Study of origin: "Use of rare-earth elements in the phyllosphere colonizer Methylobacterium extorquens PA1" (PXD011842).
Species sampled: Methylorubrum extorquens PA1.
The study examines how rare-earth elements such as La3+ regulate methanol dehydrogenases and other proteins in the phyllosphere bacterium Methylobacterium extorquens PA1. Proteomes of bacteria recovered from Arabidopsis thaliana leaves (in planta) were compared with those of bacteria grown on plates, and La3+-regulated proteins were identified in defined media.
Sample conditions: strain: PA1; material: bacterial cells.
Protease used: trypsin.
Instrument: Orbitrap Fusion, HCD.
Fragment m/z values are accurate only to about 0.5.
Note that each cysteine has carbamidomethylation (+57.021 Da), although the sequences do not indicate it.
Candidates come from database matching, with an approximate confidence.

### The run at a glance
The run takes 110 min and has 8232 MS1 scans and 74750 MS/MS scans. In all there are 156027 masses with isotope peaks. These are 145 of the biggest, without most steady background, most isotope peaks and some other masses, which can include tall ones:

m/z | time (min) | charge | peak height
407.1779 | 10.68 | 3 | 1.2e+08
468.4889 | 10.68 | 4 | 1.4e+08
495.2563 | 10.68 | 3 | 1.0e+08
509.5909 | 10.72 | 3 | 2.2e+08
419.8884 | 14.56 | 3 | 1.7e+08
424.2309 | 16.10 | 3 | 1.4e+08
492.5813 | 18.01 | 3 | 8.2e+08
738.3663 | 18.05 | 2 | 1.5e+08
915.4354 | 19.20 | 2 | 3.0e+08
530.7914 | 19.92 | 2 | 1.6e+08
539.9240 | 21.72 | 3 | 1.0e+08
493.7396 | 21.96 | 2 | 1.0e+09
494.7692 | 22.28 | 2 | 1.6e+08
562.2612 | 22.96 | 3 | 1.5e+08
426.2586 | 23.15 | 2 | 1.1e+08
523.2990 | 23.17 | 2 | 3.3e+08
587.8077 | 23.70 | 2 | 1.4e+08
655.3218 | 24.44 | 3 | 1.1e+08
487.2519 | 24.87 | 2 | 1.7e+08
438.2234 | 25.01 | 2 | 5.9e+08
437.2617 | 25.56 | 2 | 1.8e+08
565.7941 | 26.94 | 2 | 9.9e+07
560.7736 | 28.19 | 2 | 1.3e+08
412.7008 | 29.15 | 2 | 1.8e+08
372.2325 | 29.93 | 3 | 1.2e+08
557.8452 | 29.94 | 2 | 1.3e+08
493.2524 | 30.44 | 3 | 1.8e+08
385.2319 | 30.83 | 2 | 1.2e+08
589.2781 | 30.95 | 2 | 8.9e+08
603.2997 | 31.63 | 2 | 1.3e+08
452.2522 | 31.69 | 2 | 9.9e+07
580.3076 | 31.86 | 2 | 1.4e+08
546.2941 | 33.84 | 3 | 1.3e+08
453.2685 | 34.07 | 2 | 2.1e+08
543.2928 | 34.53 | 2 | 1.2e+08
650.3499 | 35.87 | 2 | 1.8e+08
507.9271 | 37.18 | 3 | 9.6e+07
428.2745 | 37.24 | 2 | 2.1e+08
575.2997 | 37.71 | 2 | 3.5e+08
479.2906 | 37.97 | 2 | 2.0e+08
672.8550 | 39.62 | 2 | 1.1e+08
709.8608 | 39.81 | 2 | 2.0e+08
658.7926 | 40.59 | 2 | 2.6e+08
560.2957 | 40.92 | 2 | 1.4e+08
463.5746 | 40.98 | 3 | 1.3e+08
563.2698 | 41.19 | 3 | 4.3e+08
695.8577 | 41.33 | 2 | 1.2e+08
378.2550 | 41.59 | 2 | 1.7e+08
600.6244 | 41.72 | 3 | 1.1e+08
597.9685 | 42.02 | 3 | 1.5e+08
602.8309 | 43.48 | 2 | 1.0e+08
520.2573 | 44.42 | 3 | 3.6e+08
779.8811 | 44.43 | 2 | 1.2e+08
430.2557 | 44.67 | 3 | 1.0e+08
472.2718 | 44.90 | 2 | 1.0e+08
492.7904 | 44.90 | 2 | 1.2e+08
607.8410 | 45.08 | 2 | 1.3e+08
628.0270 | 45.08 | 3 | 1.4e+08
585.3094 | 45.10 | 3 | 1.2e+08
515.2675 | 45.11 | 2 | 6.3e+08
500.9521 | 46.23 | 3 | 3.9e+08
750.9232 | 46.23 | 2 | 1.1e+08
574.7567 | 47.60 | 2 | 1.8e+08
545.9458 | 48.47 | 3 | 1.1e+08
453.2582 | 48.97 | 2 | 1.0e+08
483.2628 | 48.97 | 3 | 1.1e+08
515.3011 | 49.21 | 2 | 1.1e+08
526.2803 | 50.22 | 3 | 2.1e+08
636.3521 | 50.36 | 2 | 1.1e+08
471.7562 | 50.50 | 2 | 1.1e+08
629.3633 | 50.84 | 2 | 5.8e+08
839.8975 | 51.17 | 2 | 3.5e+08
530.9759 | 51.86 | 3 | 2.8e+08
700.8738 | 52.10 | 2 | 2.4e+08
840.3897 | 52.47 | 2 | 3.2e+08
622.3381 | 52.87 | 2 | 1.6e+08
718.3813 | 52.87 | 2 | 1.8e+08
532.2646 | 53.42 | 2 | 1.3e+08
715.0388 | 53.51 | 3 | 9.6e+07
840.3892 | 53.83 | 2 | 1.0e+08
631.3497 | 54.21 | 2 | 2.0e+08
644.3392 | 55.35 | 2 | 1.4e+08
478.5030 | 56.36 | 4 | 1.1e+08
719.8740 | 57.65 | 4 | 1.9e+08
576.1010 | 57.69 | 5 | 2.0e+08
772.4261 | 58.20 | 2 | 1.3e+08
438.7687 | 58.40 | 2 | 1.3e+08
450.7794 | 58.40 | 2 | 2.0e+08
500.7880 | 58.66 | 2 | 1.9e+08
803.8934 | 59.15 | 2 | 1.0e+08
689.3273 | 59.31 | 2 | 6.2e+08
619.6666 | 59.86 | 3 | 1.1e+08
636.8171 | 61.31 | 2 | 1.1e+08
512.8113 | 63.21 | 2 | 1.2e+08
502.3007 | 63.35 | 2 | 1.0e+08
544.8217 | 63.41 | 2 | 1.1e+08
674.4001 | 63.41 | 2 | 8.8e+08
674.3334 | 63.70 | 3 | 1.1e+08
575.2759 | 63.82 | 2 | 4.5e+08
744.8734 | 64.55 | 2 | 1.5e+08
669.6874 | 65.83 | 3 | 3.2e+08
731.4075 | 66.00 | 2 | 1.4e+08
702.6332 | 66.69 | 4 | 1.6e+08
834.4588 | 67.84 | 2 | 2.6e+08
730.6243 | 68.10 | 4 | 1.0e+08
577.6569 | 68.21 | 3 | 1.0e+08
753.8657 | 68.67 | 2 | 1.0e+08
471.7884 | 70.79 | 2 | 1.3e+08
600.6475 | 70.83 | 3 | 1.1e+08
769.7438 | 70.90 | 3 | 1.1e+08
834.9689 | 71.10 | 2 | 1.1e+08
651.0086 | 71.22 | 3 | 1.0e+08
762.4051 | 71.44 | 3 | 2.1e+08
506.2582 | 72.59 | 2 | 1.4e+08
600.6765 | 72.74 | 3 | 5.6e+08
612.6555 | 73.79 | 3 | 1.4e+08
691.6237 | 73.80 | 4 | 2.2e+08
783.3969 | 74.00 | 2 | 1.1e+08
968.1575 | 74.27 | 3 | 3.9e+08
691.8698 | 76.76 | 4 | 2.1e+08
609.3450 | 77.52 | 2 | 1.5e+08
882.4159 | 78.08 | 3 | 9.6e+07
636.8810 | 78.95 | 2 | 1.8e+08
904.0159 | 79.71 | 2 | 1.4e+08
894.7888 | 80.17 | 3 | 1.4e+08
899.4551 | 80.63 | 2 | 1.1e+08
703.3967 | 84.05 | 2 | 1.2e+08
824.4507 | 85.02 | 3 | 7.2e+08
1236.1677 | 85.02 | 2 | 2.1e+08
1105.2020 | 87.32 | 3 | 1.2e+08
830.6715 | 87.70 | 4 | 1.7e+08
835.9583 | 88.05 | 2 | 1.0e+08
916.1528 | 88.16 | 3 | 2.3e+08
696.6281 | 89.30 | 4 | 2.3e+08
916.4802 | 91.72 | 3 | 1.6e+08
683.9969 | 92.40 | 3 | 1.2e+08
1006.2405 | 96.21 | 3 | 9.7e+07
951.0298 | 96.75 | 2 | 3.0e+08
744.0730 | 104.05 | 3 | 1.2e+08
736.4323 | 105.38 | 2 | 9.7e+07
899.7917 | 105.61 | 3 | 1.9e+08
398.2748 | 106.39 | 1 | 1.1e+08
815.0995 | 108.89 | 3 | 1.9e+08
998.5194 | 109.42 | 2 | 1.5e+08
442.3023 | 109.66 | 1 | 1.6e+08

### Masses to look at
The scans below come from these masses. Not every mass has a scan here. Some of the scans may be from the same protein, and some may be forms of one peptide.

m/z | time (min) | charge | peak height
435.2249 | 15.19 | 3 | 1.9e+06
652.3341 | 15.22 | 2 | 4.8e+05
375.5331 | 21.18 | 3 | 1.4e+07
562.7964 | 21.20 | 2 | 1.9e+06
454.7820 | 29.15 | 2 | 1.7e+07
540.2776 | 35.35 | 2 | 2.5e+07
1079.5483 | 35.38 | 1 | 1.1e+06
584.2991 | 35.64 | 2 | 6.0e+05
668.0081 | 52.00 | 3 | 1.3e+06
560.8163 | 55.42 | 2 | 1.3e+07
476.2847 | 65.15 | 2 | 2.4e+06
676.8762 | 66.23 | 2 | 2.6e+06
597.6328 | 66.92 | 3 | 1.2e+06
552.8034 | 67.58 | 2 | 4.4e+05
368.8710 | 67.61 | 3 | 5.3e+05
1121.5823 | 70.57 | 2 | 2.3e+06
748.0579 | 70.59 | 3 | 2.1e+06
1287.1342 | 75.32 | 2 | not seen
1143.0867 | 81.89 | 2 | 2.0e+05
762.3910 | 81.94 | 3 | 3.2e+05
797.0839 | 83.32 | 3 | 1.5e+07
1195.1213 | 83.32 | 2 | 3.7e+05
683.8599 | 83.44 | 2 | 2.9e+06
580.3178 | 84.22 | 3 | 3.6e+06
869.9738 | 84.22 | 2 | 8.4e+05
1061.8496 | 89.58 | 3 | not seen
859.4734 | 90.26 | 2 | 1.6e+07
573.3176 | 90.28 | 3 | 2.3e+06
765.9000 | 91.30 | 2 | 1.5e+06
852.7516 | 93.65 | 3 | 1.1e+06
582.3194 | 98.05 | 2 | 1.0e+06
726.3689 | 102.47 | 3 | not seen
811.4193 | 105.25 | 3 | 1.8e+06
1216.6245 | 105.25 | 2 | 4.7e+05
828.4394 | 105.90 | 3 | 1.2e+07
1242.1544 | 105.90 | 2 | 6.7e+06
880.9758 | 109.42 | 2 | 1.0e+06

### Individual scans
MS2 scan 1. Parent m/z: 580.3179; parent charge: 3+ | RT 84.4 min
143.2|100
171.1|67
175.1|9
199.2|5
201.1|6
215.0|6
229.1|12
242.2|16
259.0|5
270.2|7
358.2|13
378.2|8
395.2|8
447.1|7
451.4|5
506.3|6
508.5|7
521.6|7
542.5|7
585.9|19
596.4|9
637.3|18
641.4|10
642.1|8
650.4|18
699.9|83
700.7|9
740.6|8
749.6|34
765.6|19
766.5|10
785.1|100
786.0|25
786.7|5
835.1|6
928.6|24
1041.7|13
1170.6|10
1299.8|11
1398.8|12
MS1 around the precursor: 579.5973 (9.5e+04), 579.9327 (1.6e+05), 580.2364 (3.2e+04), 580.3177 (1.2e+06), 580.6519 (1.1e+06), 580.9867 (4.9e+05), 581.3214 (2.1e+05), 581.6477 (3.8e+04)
Possible sequences:
1. AVAVVEELYKELGYR [99%]
From: Methenyltetrahydromethanopterin cyclohydrolase (mch, A0A1P8QVI0, Methylorubrum extorquens)
Identified fragments: 175.1 (y1) | 395.2 (y3) | 508.5 (y4) | 637.3 (y5) | 765.6 (y6) | 928.6 (y7) | 1041.7 (y8) | 521.6 (y8^2) | 1170.6 (y9) | 585.9 (y9^2) | 1299.8 (y10) | 650.4 (y10^2) | 1398.8 (y11) | 699.9 (y11^2) | 749.6 (y12^2) | 785.1 (y13^2) | 171.1 (b2) | 242.2 (b3) | 378.2 (y3-17) | 641.4 (y10-18^2) | 740.6 (y12-18^2) | 143.2 (a2) | 766.5 (y6 M+1)

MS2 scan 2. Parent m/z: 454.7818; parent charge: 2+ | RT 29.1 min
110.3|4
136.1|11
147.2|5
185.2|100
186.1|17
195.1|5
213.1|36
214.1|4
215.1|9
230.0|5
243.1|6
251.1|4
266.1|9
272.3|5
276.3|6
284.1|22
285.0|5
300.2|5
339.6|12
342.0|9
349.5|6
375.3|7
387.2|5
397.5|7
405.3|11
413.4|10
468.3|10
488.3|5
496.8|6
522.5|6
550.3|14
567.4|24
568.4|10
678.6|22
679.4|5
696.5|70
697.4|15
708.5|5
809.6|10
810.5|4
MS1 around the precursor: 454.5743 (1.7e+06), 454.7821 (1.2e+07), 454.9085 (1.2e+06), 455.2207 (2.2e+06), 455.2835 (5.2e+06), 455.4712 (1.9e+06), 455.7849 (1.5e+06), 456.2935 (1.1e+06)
Possible sequences:
1. VLEVALHK [99%]
From: Methenyltetrahydromethanopterin cyclohydrolase (mch, A0A1P8QVI0, Methylorubrum extorquens)
Identified fragments: 147.2 (y1) | 284.1 (y2) | 397.5 (y3) | 468.3 (y4) | 567.4 (y5) | 696.5 (y6) | 809.6 (y7) | 405.3 (y7^2) | 213.1 (b2) | 342.0 (b3) | 266.1 (y2-18) | 550.3 (y5-17) | 195.1 (b2-18) | 185.2 (a2) | 110.3 (immonium H) | 568.4 (y5 M+1) | 697.4 (y6 M+1) | 810.5 (y7 M+1)

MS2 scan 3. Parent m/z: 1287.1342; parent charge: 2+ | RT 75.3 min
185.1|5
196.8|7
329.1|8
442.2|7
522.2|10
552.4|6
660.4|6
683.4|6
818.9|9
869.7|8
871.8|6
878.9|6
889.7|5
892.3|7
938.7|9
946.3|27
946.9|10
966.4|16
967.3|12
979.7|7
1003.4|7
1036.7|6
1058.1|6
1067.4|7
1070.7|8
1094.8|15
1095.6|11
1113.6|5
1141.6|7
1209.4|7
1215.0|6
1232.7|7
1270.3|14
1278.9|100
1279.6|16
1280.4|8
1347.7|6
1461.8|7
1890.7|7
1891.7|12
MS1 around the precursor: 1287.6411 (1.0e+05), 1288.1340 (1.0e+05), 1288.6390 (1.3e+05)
Possible sequences:
1. QLAEQIPSTTSADHGAPFAEIFSR [90%]
From: Methenyltetrahydromethanopterin cyclohydrolase (mch, A0A1P8QVI0, Methylorubrum extorquens)
Identified fragments: 522.2 (y4) | 869.7 (y7) | 966.4 (y8) | 1094.8 (y10) | 1890.7 (y18) | 946.3 (y18^2) | 442.2 (b4) | 683.4 (b6) | 552.4 (b5-18) | 1209.4 (b12-18) | 1461.8 (b14-18) | 967.3 (y8 M+1)

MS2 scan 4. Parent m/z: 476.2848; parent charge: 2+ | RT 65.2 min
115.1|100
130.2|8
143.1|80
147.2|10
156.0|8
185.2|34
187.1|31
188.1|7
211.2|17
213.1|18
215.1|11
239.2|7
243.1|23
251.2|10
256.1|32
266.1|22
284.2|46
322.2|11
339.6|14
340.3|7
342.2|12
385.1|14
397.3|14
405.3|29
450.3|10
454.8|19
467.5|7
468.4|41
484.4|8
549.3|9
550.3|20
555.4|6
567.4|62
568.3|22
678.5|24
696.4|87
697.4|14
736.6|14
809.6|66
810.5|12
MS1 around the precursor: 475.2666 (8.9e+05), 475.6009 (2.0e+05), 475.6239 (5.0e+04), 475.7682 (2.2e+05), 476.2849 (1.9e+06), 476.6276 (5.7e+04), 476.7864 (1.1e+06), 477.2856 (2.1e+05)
Relative to scan 2, the neutral mass is about 43.01 Da heavier. Recurring here: that scan's y1, y3, y4, y5, y6, y7 and y7^2. Shifted by that mass: that scan's b2 to 256.1, b3 to 385.1.
Possible sequences:
1. (carb)-VLEVALHK [90%]
From: Methenyltetrahydromethanopterin cyclohydrolase (mch, A0A1P8QVI0, Methylorubrum extorquens)
Identified fragments: 147.2 (y1) | 397.3 (y3) | 468.4 (y4) | 567.4 (y5) | 696.4 (y6) | 809.6 (y7) | 405.3 (y7^2) | 143.1 (b1) | 256.1 (b2) | 385.1 (b3) | 484.4 (b4) | 555.4 (b5) | 130.2 (y1-17) | 450.3 (y4-18) | 550.3 (y5-17) | 239.2 (b2-17) | 115.1 (a1) | 284.2 (y2 or y5^2) | 467.5 (precursor-18^2) | 568.3 (y5 M+1) | 697.4 (y6 M+1) | 810.5 (y7 M+1)

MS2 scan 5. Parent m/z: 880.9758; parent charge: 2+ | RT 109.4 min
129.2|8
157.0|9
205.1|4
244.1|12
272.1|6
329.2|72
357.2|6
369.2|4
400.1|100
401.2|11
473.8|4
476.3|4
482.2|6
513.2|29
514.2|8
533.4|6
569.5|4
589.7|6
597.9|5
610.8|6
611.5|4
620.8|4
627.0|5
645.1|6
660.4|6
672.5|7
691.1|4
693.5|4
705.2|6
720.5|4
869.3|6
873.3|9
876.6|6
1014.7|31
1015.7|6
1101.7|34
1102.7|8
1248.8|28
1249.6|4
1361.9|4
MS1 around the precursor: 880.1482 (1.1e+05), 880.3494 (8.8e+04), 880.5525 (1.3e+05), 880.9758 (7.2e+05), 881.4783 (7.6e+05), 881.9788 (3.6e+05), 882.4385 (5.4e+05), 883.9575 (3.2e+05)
Possible sequences:
1. (carb)-IDGALFSPAEAIVTSVK [90%]
From: Methenyltetrahydromethanopterin cyclohydrolase (mch, A0A1P8QVI0, Methylorubrum extorquens)
Identified fragments: 533.4 (y5) | 1014.7 (y10) | 1101.7 (y11) | 1248.8 (y12) | 1361.9 (y13) | 157.0 (b1) | 272.1 (b2) | 329.2 (b3) | 400.1 (b4) | 513.2 (b5) | 660.4 (b6) | 672.5 (y13-18^2) | 244.1 (a2) | 401.2 (b4 M+1) | 514.2 (b5 M+1) | 1015.7 (y10 M+1) | 1102.7 (y11 M+1) | 1249.6 (y12 M+1)

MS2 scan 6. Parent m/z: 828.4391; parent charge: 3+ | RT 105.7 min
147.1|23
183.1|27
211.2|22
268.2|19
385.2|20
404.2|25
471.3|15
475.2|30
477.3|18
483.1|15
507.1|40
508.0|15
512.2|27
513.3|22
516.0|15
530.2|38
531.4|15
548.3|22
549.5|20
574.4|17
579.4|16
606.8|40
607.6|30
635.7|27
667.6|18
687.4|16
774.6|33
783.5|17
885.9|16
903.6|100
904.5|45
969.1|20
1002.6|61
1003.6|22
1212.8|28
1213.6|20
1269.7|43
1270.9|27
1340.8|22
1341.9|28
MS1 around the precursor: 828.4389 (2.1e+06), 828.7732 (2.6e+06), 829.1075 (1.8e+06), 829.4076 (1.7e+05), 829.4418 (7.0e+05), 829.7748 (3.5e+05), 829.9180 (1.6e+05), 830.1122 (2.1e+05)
Possible sequences:
1. SSNTSAPSLNALAGPLVESLVADAAK [99%]
From: Methenyltetrahydromethanopterin cyclohydrolase (mch, A0A1P8QVI0, Methylorubrum extorquens)
Identified fragments: 404.2 (y4) | 475.2 (y5) | 574.4 (y6) | 687.4 (y7) | 774.6 (y8) | 903.6 (y9) | 1002.6 (y10) | 1212.8 (y12) | 606.8 (y12^2) | 1269.7 (y13) | 635.7 (y13^2) | 1340.8 (y14) | 477.3 (b5) | 548.3 (b6) | 516.0 (b11^2) | 530.2 (b6-18) | 147.1 (y1 or a2) | 904.5 (y9 M+1) | 1003.6 (y10 M+1) | 1213.6 (y12 M+1) | 1270.9 (y13 M+1)

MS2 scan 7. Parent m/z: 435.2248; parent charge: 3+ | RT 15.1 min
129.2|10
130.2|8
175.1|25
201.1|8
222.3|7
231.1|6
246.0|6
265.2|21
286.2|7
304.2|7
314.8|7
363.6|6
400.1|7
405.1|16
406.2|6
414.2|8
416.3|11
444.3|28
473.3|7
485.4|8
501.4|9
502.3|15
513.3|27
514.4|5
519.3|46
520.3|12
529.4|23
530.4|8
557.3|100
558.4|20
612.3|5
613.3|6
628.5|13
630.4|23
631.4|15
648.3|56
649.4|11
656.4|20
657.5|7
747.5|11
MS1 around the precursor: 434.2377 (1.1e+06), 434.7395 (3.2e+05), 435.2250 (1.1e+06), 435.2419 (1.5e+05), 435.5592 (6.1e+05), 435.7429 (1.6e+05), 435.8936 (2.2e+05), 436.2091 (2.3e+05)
Possible sequences:
1. ARDTLVENTER [99%]
From: ATP-binding protein (KEC54_23700, A0AAX3WDA8, Methylorubrum extorquens)
Identified fragments: 175.1 (y1) | 304.2 (y2) | 519.3 (y4) | 648.3 (y5) | 444.3 (b4) | 557.3 (b5) | 656.4 (b6) | 286.2 (y2-18) | 502.3 (y4-17) | 416.3 (a4) | 520.3 (y4 M+1) | 558.4 (b5 M+1) | 649.4 (y5 M+1) | 657.5 (b6 M+1)

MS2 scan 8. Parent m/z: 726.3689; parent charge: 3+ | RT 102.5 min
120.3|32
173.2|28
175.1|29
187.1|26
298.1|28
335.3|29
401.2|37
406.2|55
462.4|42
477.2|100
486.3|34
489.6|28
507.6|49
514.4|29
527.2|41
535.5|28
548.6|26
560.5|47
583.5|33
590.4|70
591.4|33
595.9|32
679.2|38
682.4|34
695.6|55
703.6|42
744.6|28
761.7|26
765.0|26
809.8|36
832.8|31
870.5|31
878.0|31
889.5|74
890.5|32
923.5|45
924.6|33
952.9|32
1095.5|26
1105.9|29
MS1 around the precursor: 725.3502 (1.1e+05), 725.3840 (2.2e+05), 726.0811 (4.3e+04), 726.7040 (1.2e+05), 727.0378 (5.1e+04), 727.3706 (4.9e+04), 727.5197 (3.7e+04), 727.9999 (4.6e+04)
Possible sequences:
1. TVEALFSGPAESVDALLAACR [99%]
From: acylphosphatase (acyP, A0A2N9APY7, Methylorubrum extorquens)
Identified fragments: 175.1 (y1) | 335.3 (y2) | 406.2 (y3) | 477.2 (y4) | 590.4 (y5) | 703.6 (y6) | 889.5 (y8) | 832.8 (y16^2) | 401.2 (b4) | 514.4 (b5) | 173.2 (a2) | 120.3 (immonium F) | 591.4 (y5 M+1) | 890.5 (y8 M+1)

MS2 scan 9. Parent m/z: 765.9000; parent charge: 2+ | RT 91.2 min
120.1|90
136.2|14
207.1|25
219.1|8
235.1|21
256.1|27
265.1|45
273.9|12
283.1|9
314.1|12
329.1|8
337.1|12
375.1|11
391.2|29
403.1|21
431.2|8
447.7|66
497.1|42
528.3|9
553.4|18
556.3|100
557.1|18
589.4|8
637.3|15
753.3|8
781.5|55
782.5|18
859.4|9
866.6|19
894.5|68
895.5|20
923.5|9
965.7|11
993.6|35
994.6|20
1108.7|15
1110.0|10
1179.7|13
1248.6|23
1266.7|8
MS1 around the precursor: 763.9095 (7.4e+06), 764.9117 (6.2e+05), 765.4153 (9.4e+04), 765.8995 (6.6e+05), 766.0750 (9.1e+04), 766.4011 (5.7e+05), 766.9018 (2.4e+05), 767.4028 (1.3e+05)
Possible sequences:
1. (carb)-GGRLEPQLVDASFV [60%]
From: Methenyltetrahydromethanopterin cyclohydrolase (mch, A0A1P8QVI0, Methylorubrum extorquens), if the peptide is right
Identified fragments: 265.1 (y2) | 637.3 (y6) | 314.1 (b3) | 556.3 (b5) | 781.5 (b7) | 391.2 (b7^2) | 894.5 (b8) | 447.7 (b8^2) | 993.6 (b9) | 497.1 (b9^2) | 1108.7 (b10) | 1179.7 (b11) | 1266.7 (b12) | 1248.6 (b12-18) | 528.3 (a5) | 120.1 (immonium F) | 782.5 (b7 M+1) | 895.5 (b8 M+1) | 994.6 (b9 M+1)

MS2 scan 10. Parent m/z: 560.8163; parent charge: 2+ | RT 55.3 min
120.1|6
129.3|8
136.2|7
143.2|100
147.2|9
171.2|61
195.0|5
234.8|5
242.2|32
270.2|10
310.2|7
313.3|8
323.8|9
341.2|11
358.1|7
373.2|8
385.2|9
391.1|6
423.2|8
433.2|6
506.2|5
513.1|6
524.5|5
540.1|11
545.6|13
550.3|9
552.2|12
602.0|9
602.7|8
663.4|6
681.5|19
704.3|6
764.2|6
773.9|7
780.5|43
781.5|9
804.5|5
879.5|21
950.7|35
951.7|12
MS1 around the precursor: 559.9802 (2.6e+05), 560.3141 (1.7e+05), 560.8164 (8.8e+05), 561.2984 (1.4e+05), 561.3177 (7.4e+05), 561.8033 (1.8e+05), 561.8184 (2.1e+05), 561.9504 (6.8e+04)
Against scan 1, the neutral mass is about 618.31 Da lighter. The peaks in common include that scan's b2 and b3. Moved by the same mass: scan 1's y6 to 147.2 (y1 here), y7 to 310.2 (y2 here), y8 to 423.2 (y3 here), y10 to 681.5 (y5 here), y11 to 780.5 (y6 here).
Possible sequences:
1. AVAVVEELYK [99%]
From: Methenyltetrahydromethanopterin cyclohydrolase (mch, A0A1P8QVI0, Methylorubrum extorquens)
Identified fragments: 147.2 (y1) | 310.2 (y2) | 423.2 (y3) | 681.5 (y5) | 780.5 (y6) | 879.5 (y7) | 950.7 (y8) | 171.2 (b2) | 242.2 (b3) | 341.2 (b4) | 129.3 (y1-18) | 663.4 (y5-18) | 143.2 (a2) | 313.3 (a4) | 136.2 (immonium Y) | 781.5 (y6 M+1) | 951.7 (y8 M+1)

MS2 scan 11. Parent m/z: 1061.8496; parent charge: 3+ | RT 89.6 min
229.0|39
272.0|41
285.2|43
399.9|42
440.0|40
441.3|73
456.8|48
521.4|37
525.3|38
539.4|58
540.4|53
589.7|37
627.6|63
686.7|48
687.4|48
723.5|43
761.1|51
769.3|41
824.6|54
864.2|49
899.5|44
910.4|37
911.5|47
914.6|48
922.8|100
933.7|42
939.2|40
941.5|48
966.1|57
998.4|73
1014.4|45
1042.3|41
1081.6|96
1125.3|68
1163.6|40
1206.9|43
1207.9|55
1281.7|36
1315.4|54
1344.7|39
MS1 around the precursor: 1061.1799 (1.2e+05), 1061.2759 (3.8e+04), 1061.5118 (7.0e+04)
Possible sequences: unidentified

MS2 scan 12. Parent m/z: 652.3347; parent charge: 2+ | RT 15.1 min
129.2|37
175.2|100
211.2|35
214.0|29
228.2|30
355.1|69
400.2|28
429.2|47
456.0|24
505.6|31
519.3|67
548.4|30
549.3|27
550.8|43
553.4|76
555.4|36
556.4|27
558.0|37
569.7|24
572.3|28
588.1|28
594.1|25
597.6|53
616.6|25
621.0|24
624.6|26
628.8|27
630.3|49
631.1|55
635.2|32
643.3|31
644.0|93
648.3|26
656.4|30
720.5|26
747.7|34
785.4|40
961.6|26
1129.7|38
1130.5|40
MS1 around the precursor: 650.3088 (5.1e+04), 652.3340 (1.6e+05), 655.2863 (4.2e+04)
Same neutral mass as scan 7, in a different charge state and at about the same time. The peaks in common include that scan's b6, y1, y4 and y5.
Possible sequences:
1. ARDTLVENTER [99%]
From: ATP-binding protein (KEC54_23700, A0AAX3WDA8, Methylorubrum extorquens)
Identified fragments: 175.2 (y1) | 519.3 (y4) | 648.3 (y5) | 961.6 (y8) | 228.2 (b2) | 656.4 (b6) | 785.4 (b7) | 1129.7 (b10) | 211.2 (b2-17) | 643.3 (precursor-18^2)

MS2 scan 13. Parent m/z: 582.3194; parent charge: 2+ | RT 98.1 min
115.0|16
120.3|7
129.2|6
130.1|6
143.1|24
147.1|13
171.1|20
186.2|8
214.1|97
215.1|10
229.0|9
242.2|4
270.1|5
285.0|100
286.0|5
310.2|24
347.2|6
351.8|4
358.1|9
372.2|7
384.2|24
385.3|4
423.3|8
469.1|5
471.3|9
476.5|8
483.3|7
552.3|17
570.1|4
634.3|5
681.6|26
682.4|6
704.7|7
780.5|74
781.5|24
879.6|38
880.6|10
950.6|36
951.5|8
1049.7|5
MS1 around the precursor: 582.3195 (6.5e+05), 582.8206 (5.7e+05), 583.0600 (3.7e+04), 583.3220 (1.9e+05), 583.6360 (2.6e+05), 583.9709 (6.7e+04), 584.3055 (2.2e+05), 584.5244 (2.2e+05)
Compared with scan 10, the neutral mass is about 43.01 Da heavier. Shared peaks include scan 10's y1, y2, y3, y5, y6, y7 and y8. Moved by the same mass: scan 10's b2 to 214.1, b3 to 285.0, b4 to 384.2.
Possible sequences:
1. (carb)-AVAVVEELYK [85%]
From: Methenyltetrahydromethanopterin cyclohydrolase (mch, A0A1P8QVI0, Methylorubrum extorquens)
Identified fragments: 147.1 (y1) | 310.2 (y2) | 423.3 (y3) | 552.3 (y4) | 681.6 (y5) | 780.5 (y6) | 879.6 (y7) | 950.6 (y8) | 1049.7 (y9) | 115.0 (b1) | 214.1 (b2) | 285.0 (b3) | 384.2 (b4) | 483.3 (b5) | 129.2 (y1-18) | 130.1 (y1-17) | 186.2 (a2) | 385.3 (b4 M+1) | 682.4 (y5 M+1) | 781.5 (y6 M+1) | 880.6 (y7 M+1) | 951.5 (y8 M+1)

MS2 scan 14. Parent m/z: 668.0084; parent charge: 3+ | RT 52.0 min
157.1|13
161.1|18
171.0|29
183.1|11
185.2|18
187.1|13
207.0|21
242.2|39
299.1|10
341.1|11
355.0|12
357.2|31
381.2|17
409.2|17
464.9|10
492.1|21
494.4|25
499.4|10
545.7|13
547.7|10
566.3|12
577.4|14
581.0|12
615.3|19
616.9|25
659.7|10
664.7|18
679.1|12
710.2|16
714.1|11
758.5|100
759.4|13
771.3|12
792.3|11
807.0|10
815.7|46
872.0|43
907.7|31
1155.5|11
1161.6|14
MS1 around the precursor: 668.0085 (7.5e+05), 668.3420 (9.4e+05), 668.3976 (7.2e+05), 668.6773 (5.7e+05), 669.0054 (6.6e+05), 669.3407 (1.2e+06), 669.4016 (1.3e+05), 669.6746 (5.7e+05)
Possible sequences:
1. STAINPGEAVEEKVSLSDR [90%]
From: ATP-binding protein (KEC54_23700, A0AAX3WDA8, Methylorubrum extorquens)
Identified fragments: 577.4 (y5) | 1161.6 (y10) | 616.9 (y11^2) | 710.2 (y13^2) | 758.5 (y14^2) | 815.7 (y15^2) | 872.0 (y16^2) | 907.7 (y17^2) | 157.1 (y1-18) | 171.0 (b2-18) | 242.2 (b3-18) | 566.3 (b6-18) | 161.1 (a2)

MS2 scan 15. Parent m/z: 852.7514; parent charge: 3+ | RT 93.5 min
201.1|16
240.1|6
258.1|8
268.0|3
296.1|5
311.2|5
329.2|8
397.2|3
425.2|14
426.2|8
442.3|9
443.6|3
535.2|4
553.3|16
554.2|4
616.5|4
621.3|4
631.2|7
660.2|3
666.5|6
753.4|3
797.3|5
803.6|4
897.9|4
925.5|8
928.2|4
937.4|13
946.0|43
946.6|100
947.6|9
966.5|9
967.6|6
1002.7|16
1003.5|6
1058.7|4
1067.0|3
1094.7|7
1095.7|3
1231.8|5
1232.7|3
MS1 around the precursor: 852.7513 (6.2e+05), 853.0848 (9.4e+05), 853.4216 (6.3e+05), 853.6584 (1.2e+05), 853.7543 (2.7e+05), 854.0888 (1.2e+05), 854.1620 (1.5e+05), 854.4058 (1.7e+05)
Compared with scan 3, the neutral mass is about 17.02 Da lighter. Shared peaks include that scan's y8, y10 and y18^2. Shifted by that mass: that scan's b4 to 425.2, b6 to 666.5.
Possible sequences:
1. (pyro)-QLAEQIPSTTSADHGAPFAEIFSR [90%]
From: Methenyltetrahydromethanopterin cyclohydrolase (mch, A0A1P8QVI0, Methylorubrum extorquens)
Identified fragments: 966.5 (y8) | 1094.7 (y10) | 1231.8 (y11) | 616.5 (y11^2) | 803.6 (y15^2) | 946.0 (y18^2) | 631.2 (y18^3) | 1002.7 (y19^2) | 296.1 (b3) | 425.2 (b4) | 553.3 (b5) | 666.5 (b6) | 535.2 (b5-18) | 397.2 (a4) | 937.4 (y18-18^2 or y18-17^2) | 554.2 (b5 M+1) | 967.6 (y8 M+1) | 1095.7 (y10 M+1) | 1232.7 (y11 M+1)

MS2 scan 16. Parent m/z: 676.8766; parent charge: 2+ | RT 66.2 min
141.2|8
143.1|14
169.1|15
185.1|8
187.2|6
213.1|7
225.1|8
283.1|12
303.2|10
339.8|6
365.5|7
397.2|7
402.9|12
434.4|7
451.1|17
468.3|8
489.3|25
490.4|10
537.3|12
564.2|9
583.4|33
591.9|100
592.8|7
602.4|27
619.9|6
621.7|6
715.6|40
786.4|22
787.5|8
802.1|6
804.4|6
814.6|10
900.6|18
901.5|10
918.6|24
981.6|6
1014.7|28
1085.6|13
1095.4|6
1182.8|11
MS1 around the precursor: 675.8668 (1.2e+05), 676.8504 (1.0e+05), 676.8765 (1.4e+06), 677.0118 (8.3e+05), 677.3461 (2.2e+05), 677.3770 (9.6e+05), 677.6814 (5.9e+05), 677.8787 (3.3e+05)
Possible sequences:
1. GLPANNALLWGAR [99%]
From: ATP-binding protein (KEC54_23700, A0AAX3WDA8, Methylorubrum extorquens)
Identified fragments: 303.2 (y3) | 489.3 (y4) | 602.4 (y5) | 715.6 (y6) | 786.4 (y7) | 900.6 (y8) | 451.1 (y8^2) | 1014.7 (y9) | 1085.6 (y10) | 1182.8 (y11) | 591.9 (y11^2) | 143.1 (a2) | 490.4 (y4 M+1) | 787.5 (y7 M+1) | 901.5 (y8 M+1)

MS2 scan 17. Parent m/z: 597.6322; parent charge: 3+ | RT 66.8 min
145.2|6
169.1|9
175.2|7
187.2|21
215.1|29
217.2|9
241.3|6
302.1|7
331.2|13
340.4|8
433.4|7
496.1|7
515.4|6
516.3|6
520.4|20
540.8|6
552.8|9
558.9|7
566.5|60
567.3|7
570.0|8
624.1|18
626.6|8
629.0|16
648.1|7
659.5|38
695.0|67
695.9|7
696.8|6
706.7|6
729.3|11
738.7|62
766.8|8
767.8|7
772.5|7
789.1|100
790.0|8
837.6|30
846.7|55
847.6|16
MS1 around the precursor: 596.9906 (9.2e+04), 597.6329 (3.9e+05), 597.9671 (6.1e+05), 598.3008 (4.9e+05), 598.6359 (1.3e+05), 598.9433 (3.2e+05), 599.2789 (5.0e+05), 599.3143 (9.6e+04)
Possible sequences:
1. VDTSAADAFLWGPERR [99%]
From: ATP-binding protein (KEC54_23700, A0AAX3WDA8, Methylorubrum extorquens)
Identified fragments: 175.2 (y1) | 331.2 (y2) | 566.5 (y9^2) | 624.1 (y10^2) | 659.5 (y11^2) | 695.0 (y12^2) | 738.7 (y13^2) | 789.1 (y14^2) | 846.7 (y15^2) | 215.1 (b2) | 729.3 (y13-18^2) | 837.6 (y15-18^2) | 187.2 (a2)

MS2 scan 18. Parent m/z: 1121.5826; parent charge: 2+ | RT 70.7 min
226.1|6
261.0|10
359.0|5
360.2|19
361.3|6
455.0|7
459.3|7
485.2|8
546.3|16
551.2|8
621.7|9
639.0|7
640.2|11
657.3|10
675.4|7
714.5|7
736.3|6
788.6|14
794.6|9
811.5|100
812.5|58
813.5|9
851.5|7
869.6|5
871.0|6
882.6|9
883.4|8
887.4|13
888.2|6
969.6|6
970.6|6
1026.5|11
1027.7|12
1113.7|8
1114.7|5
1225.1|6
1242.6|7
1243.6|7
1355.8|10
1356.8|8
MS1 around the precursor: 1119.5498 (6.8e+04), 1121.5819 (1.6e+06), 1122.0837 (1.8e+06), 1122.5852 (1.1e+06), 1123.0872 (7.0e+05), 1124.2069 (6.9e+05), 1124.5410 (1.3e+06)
Possible sequences:
1. DNATTTALVLESGSAPPASVVNK [99%]
From: Methenyltetrahydromethanopterin cyclohydrolase (mch, A0A1P8QVI0, Methylorubrum extorquens)
Identified fragments: 261.0 (y2) | 360.2 (y3) | 459.3 (y4) | 546.3 (y5) | 714.5 (y7) | 811.5 (y8) | 882.6 (y9) | 969.6 (y10) | 1026.5 (y11) | 1113.7 (y12) | 1242.6 (y13) | 621.7 (y13^2) | 1355.8 (y14) | 675.4 (b7) | 788.6 (b8) | 887.4 (b9) | 794.6 (y8-17) | 485.2 (b5-18) | 657.3 (b7-18) | 869.6 (b9-18) | 361.3 (y3 M+1) | 812.5 (y8 M+1) | 888.2 (b9 M+1) | 1114.7 (y12 M+1) | 1356.8 (y14 M+1)

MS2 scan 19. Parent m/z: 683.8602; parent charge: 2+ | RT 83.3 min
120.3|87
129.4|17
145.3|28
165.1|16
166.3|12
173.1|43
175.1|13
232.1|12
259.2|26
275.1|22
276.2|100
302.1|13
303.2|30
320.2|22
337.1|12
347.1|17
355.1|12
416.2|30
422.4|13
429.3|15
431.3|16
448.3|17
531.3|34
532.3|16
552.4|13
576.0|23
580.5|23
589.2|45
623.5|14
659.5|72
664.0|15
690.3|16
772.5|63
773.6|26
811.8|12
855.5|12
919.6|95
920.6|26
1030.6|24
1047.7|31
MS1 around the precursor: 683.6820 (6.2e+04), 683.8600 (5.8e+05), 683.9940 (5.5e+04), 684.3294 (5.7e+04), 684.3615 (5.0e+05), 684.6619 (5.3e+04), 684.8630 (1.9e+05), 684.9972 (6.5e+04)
Possible sequences:
1. TAFQFIQDLAGR [99%]
From: ATP-binding protein (KEC54_23700, A0AAX3WDA8, Methylorubrum extorquens)
Identified fragments: 175.1 (y1) | 232.1 (y2) | 303.2 (y3) | 416.2 (y4) | 531.3 (y5) | 659.5 (y6) | 772.5 (y7) | 919.6 (y8) | 1047.7 (y9) | 173.1 (b2) | 320.2 (b3) | 448.3 (b4) | 1030.6 (y9-17) | 302.1 (b3-18) | 431.3 (b4-17) | 690.3 (b6-18) | 145.3 (a2) | 120.3 (immonium F) | 532.3 (y5 M+1) | 773.6 (y7 M+1) | 920.6 (y8 M+1)

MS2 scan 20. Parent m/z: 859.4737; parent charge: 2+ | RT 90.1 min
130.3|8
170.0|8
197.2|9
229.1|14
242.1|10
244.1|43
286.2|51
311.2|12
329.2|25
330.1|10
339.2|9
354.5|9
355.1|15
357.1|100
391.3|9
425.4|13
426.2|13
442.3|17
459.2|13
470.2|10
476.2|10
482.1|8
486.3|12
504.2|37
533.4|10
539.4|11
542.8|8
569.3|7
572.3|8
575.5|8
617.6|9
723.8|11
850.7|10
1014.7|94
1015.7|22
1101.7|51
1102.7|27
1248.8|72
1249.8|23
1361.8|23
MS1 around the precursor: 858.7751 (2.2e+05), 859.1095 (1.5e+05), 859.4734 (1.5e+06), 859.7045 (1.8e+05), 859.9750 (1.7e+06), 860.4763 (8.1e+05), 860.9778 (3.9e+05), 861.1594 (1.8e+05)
Compared with scan 5, the neutral mass is about 43.00 Da lighter. Recurring here: scan 5's y5, y10, y11, y12 and y13. Shifted by that mass: scan 5's b2 to 229.1, b3 to 286.2, b4 to 357.1, b5 to 470.2, b6 to 617.6.
Possible sequences:
1. IDGALFSPAEAIVTSVK [99%]
From: Methenyltetrahydromethanopterin cyclohydrolase (mch, A0A1P8QVI0, Methylorubrum extorquens)
Identified fragments: 533.4 (y5) | 1014.7 (y10) | 1101.7 (y11) | 1248.8 (y12) | 1361.8 (y13) | 229.1 (b2) | 286.2 (b3) | 357.1 (b4) | 470.2 (b5) | 617.6 (b6) | 339.2 (b4-18) | 329.2 (a4) | 442.3 (a5) | 850.7 (precursor-18^2) | 1015.7 (y10 M+1) | 1102.7 (y11 M+1) | 1249.8 (y12 M+1)

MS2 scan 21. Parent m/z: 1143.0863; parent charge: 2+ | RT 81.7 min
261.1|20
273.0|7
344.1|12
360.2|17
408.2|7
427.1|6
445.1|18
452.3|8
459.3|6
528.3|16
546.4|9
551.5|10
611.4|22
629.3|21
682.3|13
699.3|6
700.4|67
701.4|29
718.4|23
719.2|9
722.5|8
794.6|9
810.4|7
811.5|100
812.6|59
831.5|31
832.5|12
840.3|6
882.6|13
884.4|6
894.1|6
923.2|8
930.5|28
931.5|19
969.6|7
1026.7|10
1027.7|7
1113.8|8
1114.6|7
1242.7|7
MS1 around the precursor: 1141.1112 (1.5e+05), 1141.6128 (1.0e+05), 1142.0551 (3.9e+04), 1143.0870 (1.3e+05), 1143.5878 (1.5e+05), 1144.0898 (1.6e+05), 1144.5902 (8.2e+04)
Against scan 18, this peptide measures about 43.01 Da heavier. The peaks in common include scan 18's y2, y3, y4, y8, y9, y10 and y12. Moved by the same mass: that scan's b7 to 718.4, b8 to 831.5, b9 to 930.5.
Possible sequences:
1. (carb)-DNATTTALVLESGSAPPASVVNK [90%]
From: Methenyltetrahydromethanopterin cyclohydrolase (mch, A0A1P8QVI0, Methylorubrum extorquens)
Identified fragments: 261.1 (y2) | 360.2 (y3) | 459.3 (y4) | 811.5 (y8) | 882.6 (y9) | 969.6 (y10) | 1113.8 (y12) | 273.0 (b2) | 344.1 (b3) | 445.1 (b4) | 718.4 (b7) | 831.5 (b8) | 930.5 (b9) | 794.6 (y8-17) | 427.1 (b4-18) | 528.3 (b5-18) | 629.3 (b6-18) | 700.4 (b7-18) | 546.4 (y5 or b5) | 1026.7 (y11 or b10-17) | 719.2 (b7 M+1) | 812.6 (y8 M+1) | 832.5 (b8 M+1) | 931.5 (b9 M+1) | 1114.6 (y12 M+1)

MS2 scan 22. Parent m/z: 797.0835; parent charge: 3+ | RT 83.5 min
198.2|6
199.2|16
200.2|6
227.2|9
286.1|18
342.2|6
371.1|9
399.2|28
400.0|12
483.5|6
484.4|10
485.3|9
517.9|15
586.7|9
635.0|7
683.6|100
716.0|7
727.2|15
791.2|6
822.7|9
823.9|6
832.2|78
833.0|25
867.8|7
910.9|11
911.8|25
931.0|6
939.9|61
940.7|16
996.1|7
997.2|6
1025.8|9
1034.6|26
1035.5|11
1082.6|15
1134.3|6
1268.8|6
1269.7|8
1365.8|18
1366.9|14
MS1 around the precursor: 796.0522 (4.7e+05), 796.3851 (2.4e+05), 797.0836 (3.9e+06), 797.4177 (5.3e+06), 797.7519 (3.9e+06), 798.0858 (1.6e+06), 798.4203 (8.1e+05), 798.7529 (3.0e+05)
Possible sequences:
1. ILDGIGSAPLSPPHPDFIQAMGR [99%]
From: Methenyltetrahydromethanopterin cyclohydrolase (mch, A0A1P8QVI0, Methylorubrum extorquens)
Identified fragments: 822.7 (y7) | 1034.6 (y9) | 517.9 (y9^2) | 586.7 (y10^2) | 1268.8 (y11) | 635.0 (y11^2) | 1365.8 (y12) | 832.2 (y15^2) | 867.8 (y16^2) | 910.9 (y17^2) | 939.9 (y18^2) | 996.1 (y19^2) | 227.2 (b2) | 342.2 (b3) | 399.2 (b4) | 199.2 (a2) | 484.4 (a5) | 683.6 (y12^2 or y20^3) | 727.2 (b15^2 or y13^2) | 791.2 (precursor-18^3) | 1035.5 (y9 M+1) | 1366.9 (y12 M+1)

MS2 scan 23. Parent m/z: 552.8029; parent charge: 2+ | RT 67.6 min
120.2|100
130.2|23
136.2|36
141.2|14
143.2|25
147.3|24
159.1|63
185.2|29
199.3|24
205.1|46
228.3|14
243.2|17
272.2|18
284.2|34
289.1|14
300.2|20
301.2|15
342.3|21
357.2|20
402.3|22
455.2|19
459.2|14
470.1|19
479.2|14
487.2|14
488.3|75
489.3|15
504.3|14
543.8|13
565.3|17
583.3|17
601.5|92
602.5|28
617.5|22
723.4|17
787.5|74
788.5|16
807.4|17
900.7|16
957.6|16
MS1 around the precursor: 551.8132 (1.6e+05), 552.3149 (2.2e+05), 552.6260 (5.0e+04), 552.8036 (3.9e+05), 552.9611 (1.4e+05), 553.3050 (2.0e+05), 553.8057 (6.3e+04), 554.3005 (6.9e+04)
Possible sequences:
1. FGLWLGFHK [99%]
From: ATP-binding protein (KEC54_23700, A0AAX3WDA8, Methylorubrum extorquens)
Identified fragments: 147.3 (y1) | 284.2 (y2) | 488.3 (y4) | 601.5 (y5) | 787.5 (y6) | 900.7 (y7) | 957.6 (y8) | 479.2 (y8^2) | 205.1 (b2) | 504.3 (b4) | 617.5 (b5) | 130.2 (y1-17) | 300.2 (b3-18) | 543.8 (precursor-18^2) | 159.1 (immonium W) | 489.3 (y4 M+1) | 602.5 (y5 M+1) | 788.5 (y6 M+1)

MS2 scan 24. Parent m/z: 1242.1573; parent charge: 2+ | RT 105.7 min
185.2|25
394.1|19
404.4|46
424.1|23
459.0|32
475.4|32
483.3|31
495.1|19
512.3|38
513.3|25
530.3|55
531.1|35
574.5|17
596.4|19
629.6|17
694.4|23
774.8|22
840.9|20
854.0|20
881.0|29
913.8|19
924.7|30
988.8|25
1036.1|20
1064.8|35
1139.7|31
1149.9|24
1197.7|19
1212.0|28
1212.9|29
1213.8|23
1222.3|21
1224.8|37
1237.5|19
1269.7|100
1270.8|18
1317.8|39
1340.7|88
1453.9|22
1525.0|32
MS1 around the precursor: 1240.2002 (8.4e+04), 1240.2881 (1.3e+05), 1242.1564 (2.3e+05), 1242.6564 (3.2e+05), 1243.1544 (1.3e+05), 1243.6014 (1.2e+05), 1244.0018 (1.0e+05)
Same neutral mass as scan 6, at another charge and at about the same time. The peaks in common include that scan's y4, y5, y6, y8, y12, y13 and y14.
Possible sequences:
1. SSNTSAPSLNALAGPLVESLVADAAK [90%]
From: Methenyltetrahydromethanopterin cyclohydrolase (mch, A0A1P8QVI0, Methylorubrum extorquens)
Identified fragments: 404.4 (y4) | 475.4 (y5) | 574.5 (y6) | 774.8 (y8) | 1212.9 (y12) | 1269.7 (y13) | 1340.7 (y14) | 1453.9 (y15) | 1525.0 (y16) | 530.3 (b6-18) | 1197.7 (b13-17) | 1213.8 (y12 M+1) | 1270.8 (y13 M+1)

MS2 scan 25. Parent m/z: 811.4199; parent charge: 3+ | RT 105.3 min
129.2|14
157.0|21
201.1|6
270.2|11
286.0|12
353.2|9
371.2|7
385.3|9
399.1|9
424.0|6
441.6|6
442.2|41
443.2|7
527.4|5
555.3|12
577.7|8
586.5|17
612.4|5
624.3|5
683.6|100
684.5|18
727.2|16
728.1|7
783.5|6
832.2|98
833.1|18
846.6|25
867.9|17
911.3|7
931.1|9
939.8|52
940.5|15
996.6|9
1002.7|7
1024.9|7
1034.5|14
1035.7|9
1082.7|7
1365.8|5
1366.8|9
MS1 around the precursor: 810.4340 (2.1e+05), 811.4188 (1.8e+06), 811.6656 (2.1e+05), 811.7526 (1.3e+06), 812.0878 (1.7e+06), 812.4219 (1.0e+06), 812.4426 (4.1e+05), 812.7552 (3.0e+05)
Compared with scan 22, the neutral mass is about 43.01 Da heavier. The peaks in common include scan 22's y9, y10^2, y12, y15^2, y16^2, y17^2 and y18^2. Moved by the same mass: that scan's b2 to 270.2, b3 to 385.3, b4 to 442.2.
Possible sequences:
1. (carb)-ILDGIGSAPLSPPHPDFIQAMGR [90%]
From: Methenyltetrahydromethanopterin cyclohydrolase (mch, A0A1P8QVI0, Methylorubrum extorquens)
Identified fragments: 1034.5 (y9) | 586.5 (y10^2) | 1365.8 (y12) | 683.6 (y12^2) | 727.2 (y13^2) | 783.5 (y14^2) | 832.2 (y15^2) | 867.9 (y16^2) | 911.3 (y17^2) | 939.8 (y18^2) | 1024.9 (y20^2) | 270.2 (b2) | 385.3 (b3) | 442.2 (b4) | 555.3 (b5) | 612.4 (b6) | 129.2 (a1) | 527.4 (a5) | 157.0 (b1 or y1-18) | 443.2 (b4 M+1)

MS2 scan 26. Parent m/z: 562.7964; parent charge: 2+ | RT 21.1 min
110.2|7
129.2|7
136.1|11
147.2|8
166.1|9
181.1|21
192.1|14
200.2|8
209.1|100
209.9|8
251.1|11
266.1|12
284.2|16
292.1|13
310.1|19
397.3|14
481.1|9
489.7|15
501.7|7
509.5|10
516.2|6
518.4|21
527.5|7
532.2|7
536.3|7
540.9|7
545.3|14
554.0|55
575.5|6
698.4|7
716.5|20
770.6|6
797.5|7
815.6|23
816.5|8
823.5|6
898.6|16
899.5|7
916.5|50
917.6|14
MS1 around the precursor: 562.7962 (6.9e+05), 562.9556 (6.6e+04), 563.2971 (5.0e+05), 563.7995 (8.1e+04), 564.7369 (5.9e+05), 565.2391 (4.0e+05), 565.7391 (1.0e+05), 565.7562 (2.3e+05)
Possible sequences:
1. AHTVGFDLHK [99%]
From: Methenyltetrahydromethanopterin cyclohydrolase (mch, A0A1P8QVI0, Methylorubrum extorquens)
Identified fragments: 147.2 (y1) | 284.2 (y2) | 397.3 (y3) | 716.5 (y6) | 815.6 (y7) | 916.5 (y8) | 527.5 (y9^2) | 209.1 (b2) | 310.1 (b3) | 489.7 (b9^2) | 129.2 (y1-18) | 698.4 (y6-18) | 797.5 (y7-18) | 898.6 (y8-18) | 518.4 (y9-18^2) | 192.1 (b2-17) | 292.1 (b3-18) | 823.5 (b8-18) | 181.1 (a2) | 554.0 (precursor-18^2) | 110.2 (immonium H) | 816.5 (y7 M+1) | 917.6 (y8 M+1)

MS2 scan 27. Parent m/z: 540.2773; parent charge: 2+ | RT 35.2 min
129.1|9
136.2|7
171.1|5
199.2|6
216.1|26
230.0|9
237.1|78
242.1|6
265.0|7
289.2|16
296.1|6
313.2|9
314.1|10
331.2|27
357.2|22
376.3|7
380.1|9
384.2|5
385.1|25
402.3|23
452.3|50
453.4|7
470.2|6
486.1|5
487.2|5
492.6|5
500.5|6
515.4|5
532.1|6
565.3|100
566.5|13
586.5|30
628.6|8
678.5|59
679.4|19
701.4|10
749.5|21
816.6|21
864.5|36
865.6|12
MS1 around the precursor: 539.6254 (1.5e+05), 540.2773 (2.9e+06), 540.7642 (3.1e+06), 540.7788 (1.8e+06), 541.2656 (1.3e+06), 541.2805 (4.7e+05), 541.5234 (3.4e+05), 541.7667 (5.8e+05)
Possible sequences:
1. TNDAIIYGGR [99%]
From: Methenyltetrahydromethanopterin cyclohydrolase (mch, A0A1P8QVI0, Methylorubrum extorquens)
Identified fragments: 289.2 (y3) | 452.3 (y4) | 565.3 (y5) | 678.5 (y6) | 749.5 (y7) | 864.5 (y8) | 216.1 (b2) | 331.2 (b3) | 402.3 (b4) | 515.4 (b5) | 199.2 (b2-17) | 313.2 (b3-18) | 314.1 (b3-17) | 384.2 (b4-18) | 385.1 (b4-17) | 487.2 (a5) | 136.2 (immonium Y) | 453.4 (y4 M+1) | 566.5 (y5 M+1) | 679.4 (y6 M+1) | 865.6 (y8 M+1)

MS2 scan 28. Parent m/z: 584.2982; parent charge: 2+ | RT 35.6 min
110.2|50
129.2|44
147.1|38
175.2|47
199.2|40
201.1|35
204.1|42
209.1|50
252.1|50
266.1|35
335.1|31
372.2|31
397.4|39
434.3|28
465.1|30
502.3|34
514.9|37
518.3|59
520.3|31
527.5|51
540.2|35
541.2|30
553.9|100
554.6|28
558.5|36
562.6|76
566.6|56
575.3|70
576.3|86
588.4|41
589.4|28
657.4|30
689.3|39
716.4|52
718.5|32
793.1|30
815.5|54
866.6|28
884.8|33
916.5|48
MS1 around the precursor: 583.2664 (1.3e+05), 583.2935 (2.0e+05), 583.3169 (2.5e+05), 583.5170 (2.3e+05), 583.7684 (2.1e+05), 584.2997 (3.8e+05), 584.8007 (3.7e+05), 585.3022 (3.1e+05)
Against scan 26, this peptide measures about 43.00 Da heavier. The peaks in common include scan 26's y1, y3, y6, y7, y8 and y9^2. Shifted by that mass: scan 26's b2 to 252.1.
Possible sequences:
1. (carb)-AHTVGFDLHK [85%]
From: Methenyltetrahydromethanopterin cyclohydrolase (mch, A0A1P8QVI0, Methylorubrum extorquens)
Identified fragments: 147.1 (y1) | 397.4 (y3) | 716.4 (y6) | 815.5 (y7) | 916.5 (y8) | 527.5 (y9^2) | 252.1 (b2) | 129.2 (y1-18) | 335.1 (b3-18) | 434.3 (b4-18) | 575.3 (precursor-18^2) | 110.2 (immonium H)

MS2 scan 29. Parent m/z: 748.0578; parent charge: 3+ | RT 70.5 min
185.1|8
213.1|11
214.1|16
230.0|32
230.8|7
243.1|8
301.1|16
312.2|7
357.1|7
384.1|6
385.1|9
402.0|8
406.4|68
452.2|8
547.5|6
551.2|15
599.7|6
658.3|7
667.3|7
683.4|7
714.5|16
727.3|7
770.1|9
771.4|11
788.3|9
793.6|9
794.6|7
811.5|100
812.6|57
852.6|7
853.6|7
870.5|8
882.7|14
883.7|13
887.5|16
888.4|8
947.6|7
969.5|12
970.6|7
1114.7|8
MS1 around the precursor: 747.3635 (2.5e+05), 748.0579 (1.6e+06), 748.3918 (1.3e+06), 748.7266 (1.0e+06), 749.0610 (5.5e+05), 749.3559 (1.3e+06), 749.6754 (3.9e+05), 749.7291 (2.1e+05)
Same neutral mass as scan 18, in a different charge state and at about the same time. The peaks in common include that scan's b8, b9, y7, y8, y9 and y10.
Possible sequences:
1. DNATTTALVLESGSAPPASVVNK [90%]
From: Methenyltetrahydromethanopterin cyclohydrolase (mch, A0A1P8QVI0, Methylorubrum extorquens)
Identified fragments: 714.5 (y7) | 811.5 (y8) | 406.4 (y8^2) | 882.7 (y9) | 969.5 (y10) | 230.0 (b2) | 301.1 (b3) | 402.0 (b4) | 788.3 (b8) | 887.5 (b9) | 243.1 (y2-18) | 213.1 (b2-17) | 384.1 (b4-18) | 385.1 (b4-17) | 658.3 (b7-17) | 771.4 (b8-17) | 812.6 (y8 M+1) | 888.4 (b9 M+1) | 970.6 (y10 M+1)

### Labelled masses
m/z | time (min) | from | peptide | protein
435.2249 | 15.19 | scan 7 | ARDTLVENTER | ATP-binding protein (A0AAX3WDA8)
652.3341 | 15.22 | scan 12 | ARDTLVENTER | ATP-binding protein (A0AAX3WDA8)
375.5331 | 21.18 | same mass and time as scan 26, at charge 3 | AHTVGFDLHK | mch
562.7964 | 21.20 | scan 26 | AHTVGFDLHK | mch
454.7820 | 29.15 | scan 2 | VLEVALHK | mch
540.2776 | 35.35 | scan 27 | TNDAIIYGGR | mch
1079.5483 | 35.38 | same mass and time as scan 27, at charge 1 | TNDAIIYGGR | mch
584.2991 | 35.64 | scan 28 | (carb)-AHTVGFDLHK | mch
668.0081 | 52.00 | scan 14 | STAINPGEAVEEKVSLSDR | ATP-binding protein (A0AAX3WDA8)
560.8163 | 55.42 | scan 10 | AVAVVEELYK | mch
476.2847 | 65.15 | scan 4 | (carb)-VLEVALHK | mch
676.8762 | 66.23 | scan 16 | GLPANNALLWGAR | ATP-binding protein (A0AAX3WDA8)
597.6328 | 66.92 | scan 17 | VDTSAADAFLWGPERR | ATP-binding protein (A0AAX3WDA8)
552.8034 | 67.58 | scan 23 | FGLWLGFHK | ATP-binding protein (A0AAX3WDA8)
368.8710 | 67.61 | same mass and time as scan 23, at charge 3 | FGLWLGFHK | ATP-binding protein (A0AAX3WDA8)
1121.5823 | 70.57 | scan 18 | DNATTTALVLESGSAPPASVVNK | mch
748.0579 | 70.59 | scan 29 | DNATTTALVLESGSAPPASVVNK | mch
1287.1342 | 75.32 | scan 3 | QLAEQIPSTTSADHGAPFAEIFSR | mch
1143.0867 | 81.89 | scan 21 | (carb)-DNATTTALVLESGSAPPASVVNK | mch
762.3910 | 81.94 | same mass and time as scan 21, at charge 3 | (carb)-DNATTTALVLESGSAPPASVVNK | mch
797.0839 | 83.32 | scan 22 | ILDGIGSAPLSPPHPDFIQAMGR | mch
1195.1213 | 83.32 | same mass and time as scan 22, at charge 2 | ILDGIGSAPLSPPHPDFIQAMGR | mch
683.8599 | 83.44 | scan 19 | TAFQFIQDLAGR | ATP-binding protein (A0AAX3WDA8)
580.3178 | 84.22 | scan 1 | AVAVVEELYKELGYR | mch
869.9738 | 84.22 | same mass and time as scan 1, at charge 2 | AVAVVEELYKELGYR | mch
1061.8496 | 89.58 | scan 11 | no label | -
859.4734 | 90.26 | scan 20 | IDGALFSPAEAIVTSVK | mch
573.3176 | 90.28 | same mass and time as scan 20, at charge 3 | IDGALFSPAEAIVTSVK | mch
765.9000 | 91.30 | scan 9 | (carb)-GGRLEPQLVDASFV (uncertain) | mch, if the peptide is right
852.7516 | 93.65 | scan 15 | (pyro)-QLAEQIPSTTSADHGAPFAEIFSR | mch
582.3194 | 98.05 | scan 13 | (carb)-AVAVVEELYK | mch
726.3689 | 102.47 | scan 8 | TVEALFSGPAESVDALLAACR | acyP
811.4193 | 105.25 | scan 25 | (carb)-ILDGIGSAPLSPPHPDFIQAMGR | mch
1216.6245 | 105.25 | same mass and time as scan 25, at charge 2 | (carb)-ILDGIGSAPLSPPHPDFIQAMGR | mch
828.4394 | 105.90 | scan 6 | SSNTSAPSLNALAGPLVESLVADAAK | mch
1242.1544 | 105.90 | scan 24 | SSNTSAPSLNALAGPLVESLVADAAK | mch
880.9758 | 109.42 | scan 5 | (carb)-IDGALFSPAEAIVTSVK | mch

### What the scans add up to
- Scans 1, 2, 3, 4, 5, 6, 10, 13, 15, 18, 20, 21, 22, 24, 25, 26, 27, 28 and 29: 10 peptides of Methenyltetrahydromethanopterin cyclohydrolase (mch, A0A1P8QVI0, Methylorubrum extorquens). These scans cover residues 2-27, 123-160, 192-242, 256-279 and 287-303 of its 323 residues. Scan 9 may belong here too.
- Scans 7, 12, 14, 16, 17, 19 and 23: 6 peptides of ATP-binding protein (KEC54_23700, A0AAX3WDA8, Methylorubrum extorquens). These scans cover residues 36-51, 72-82, 86-98, 207-234 and 278-289 of its 296 residues.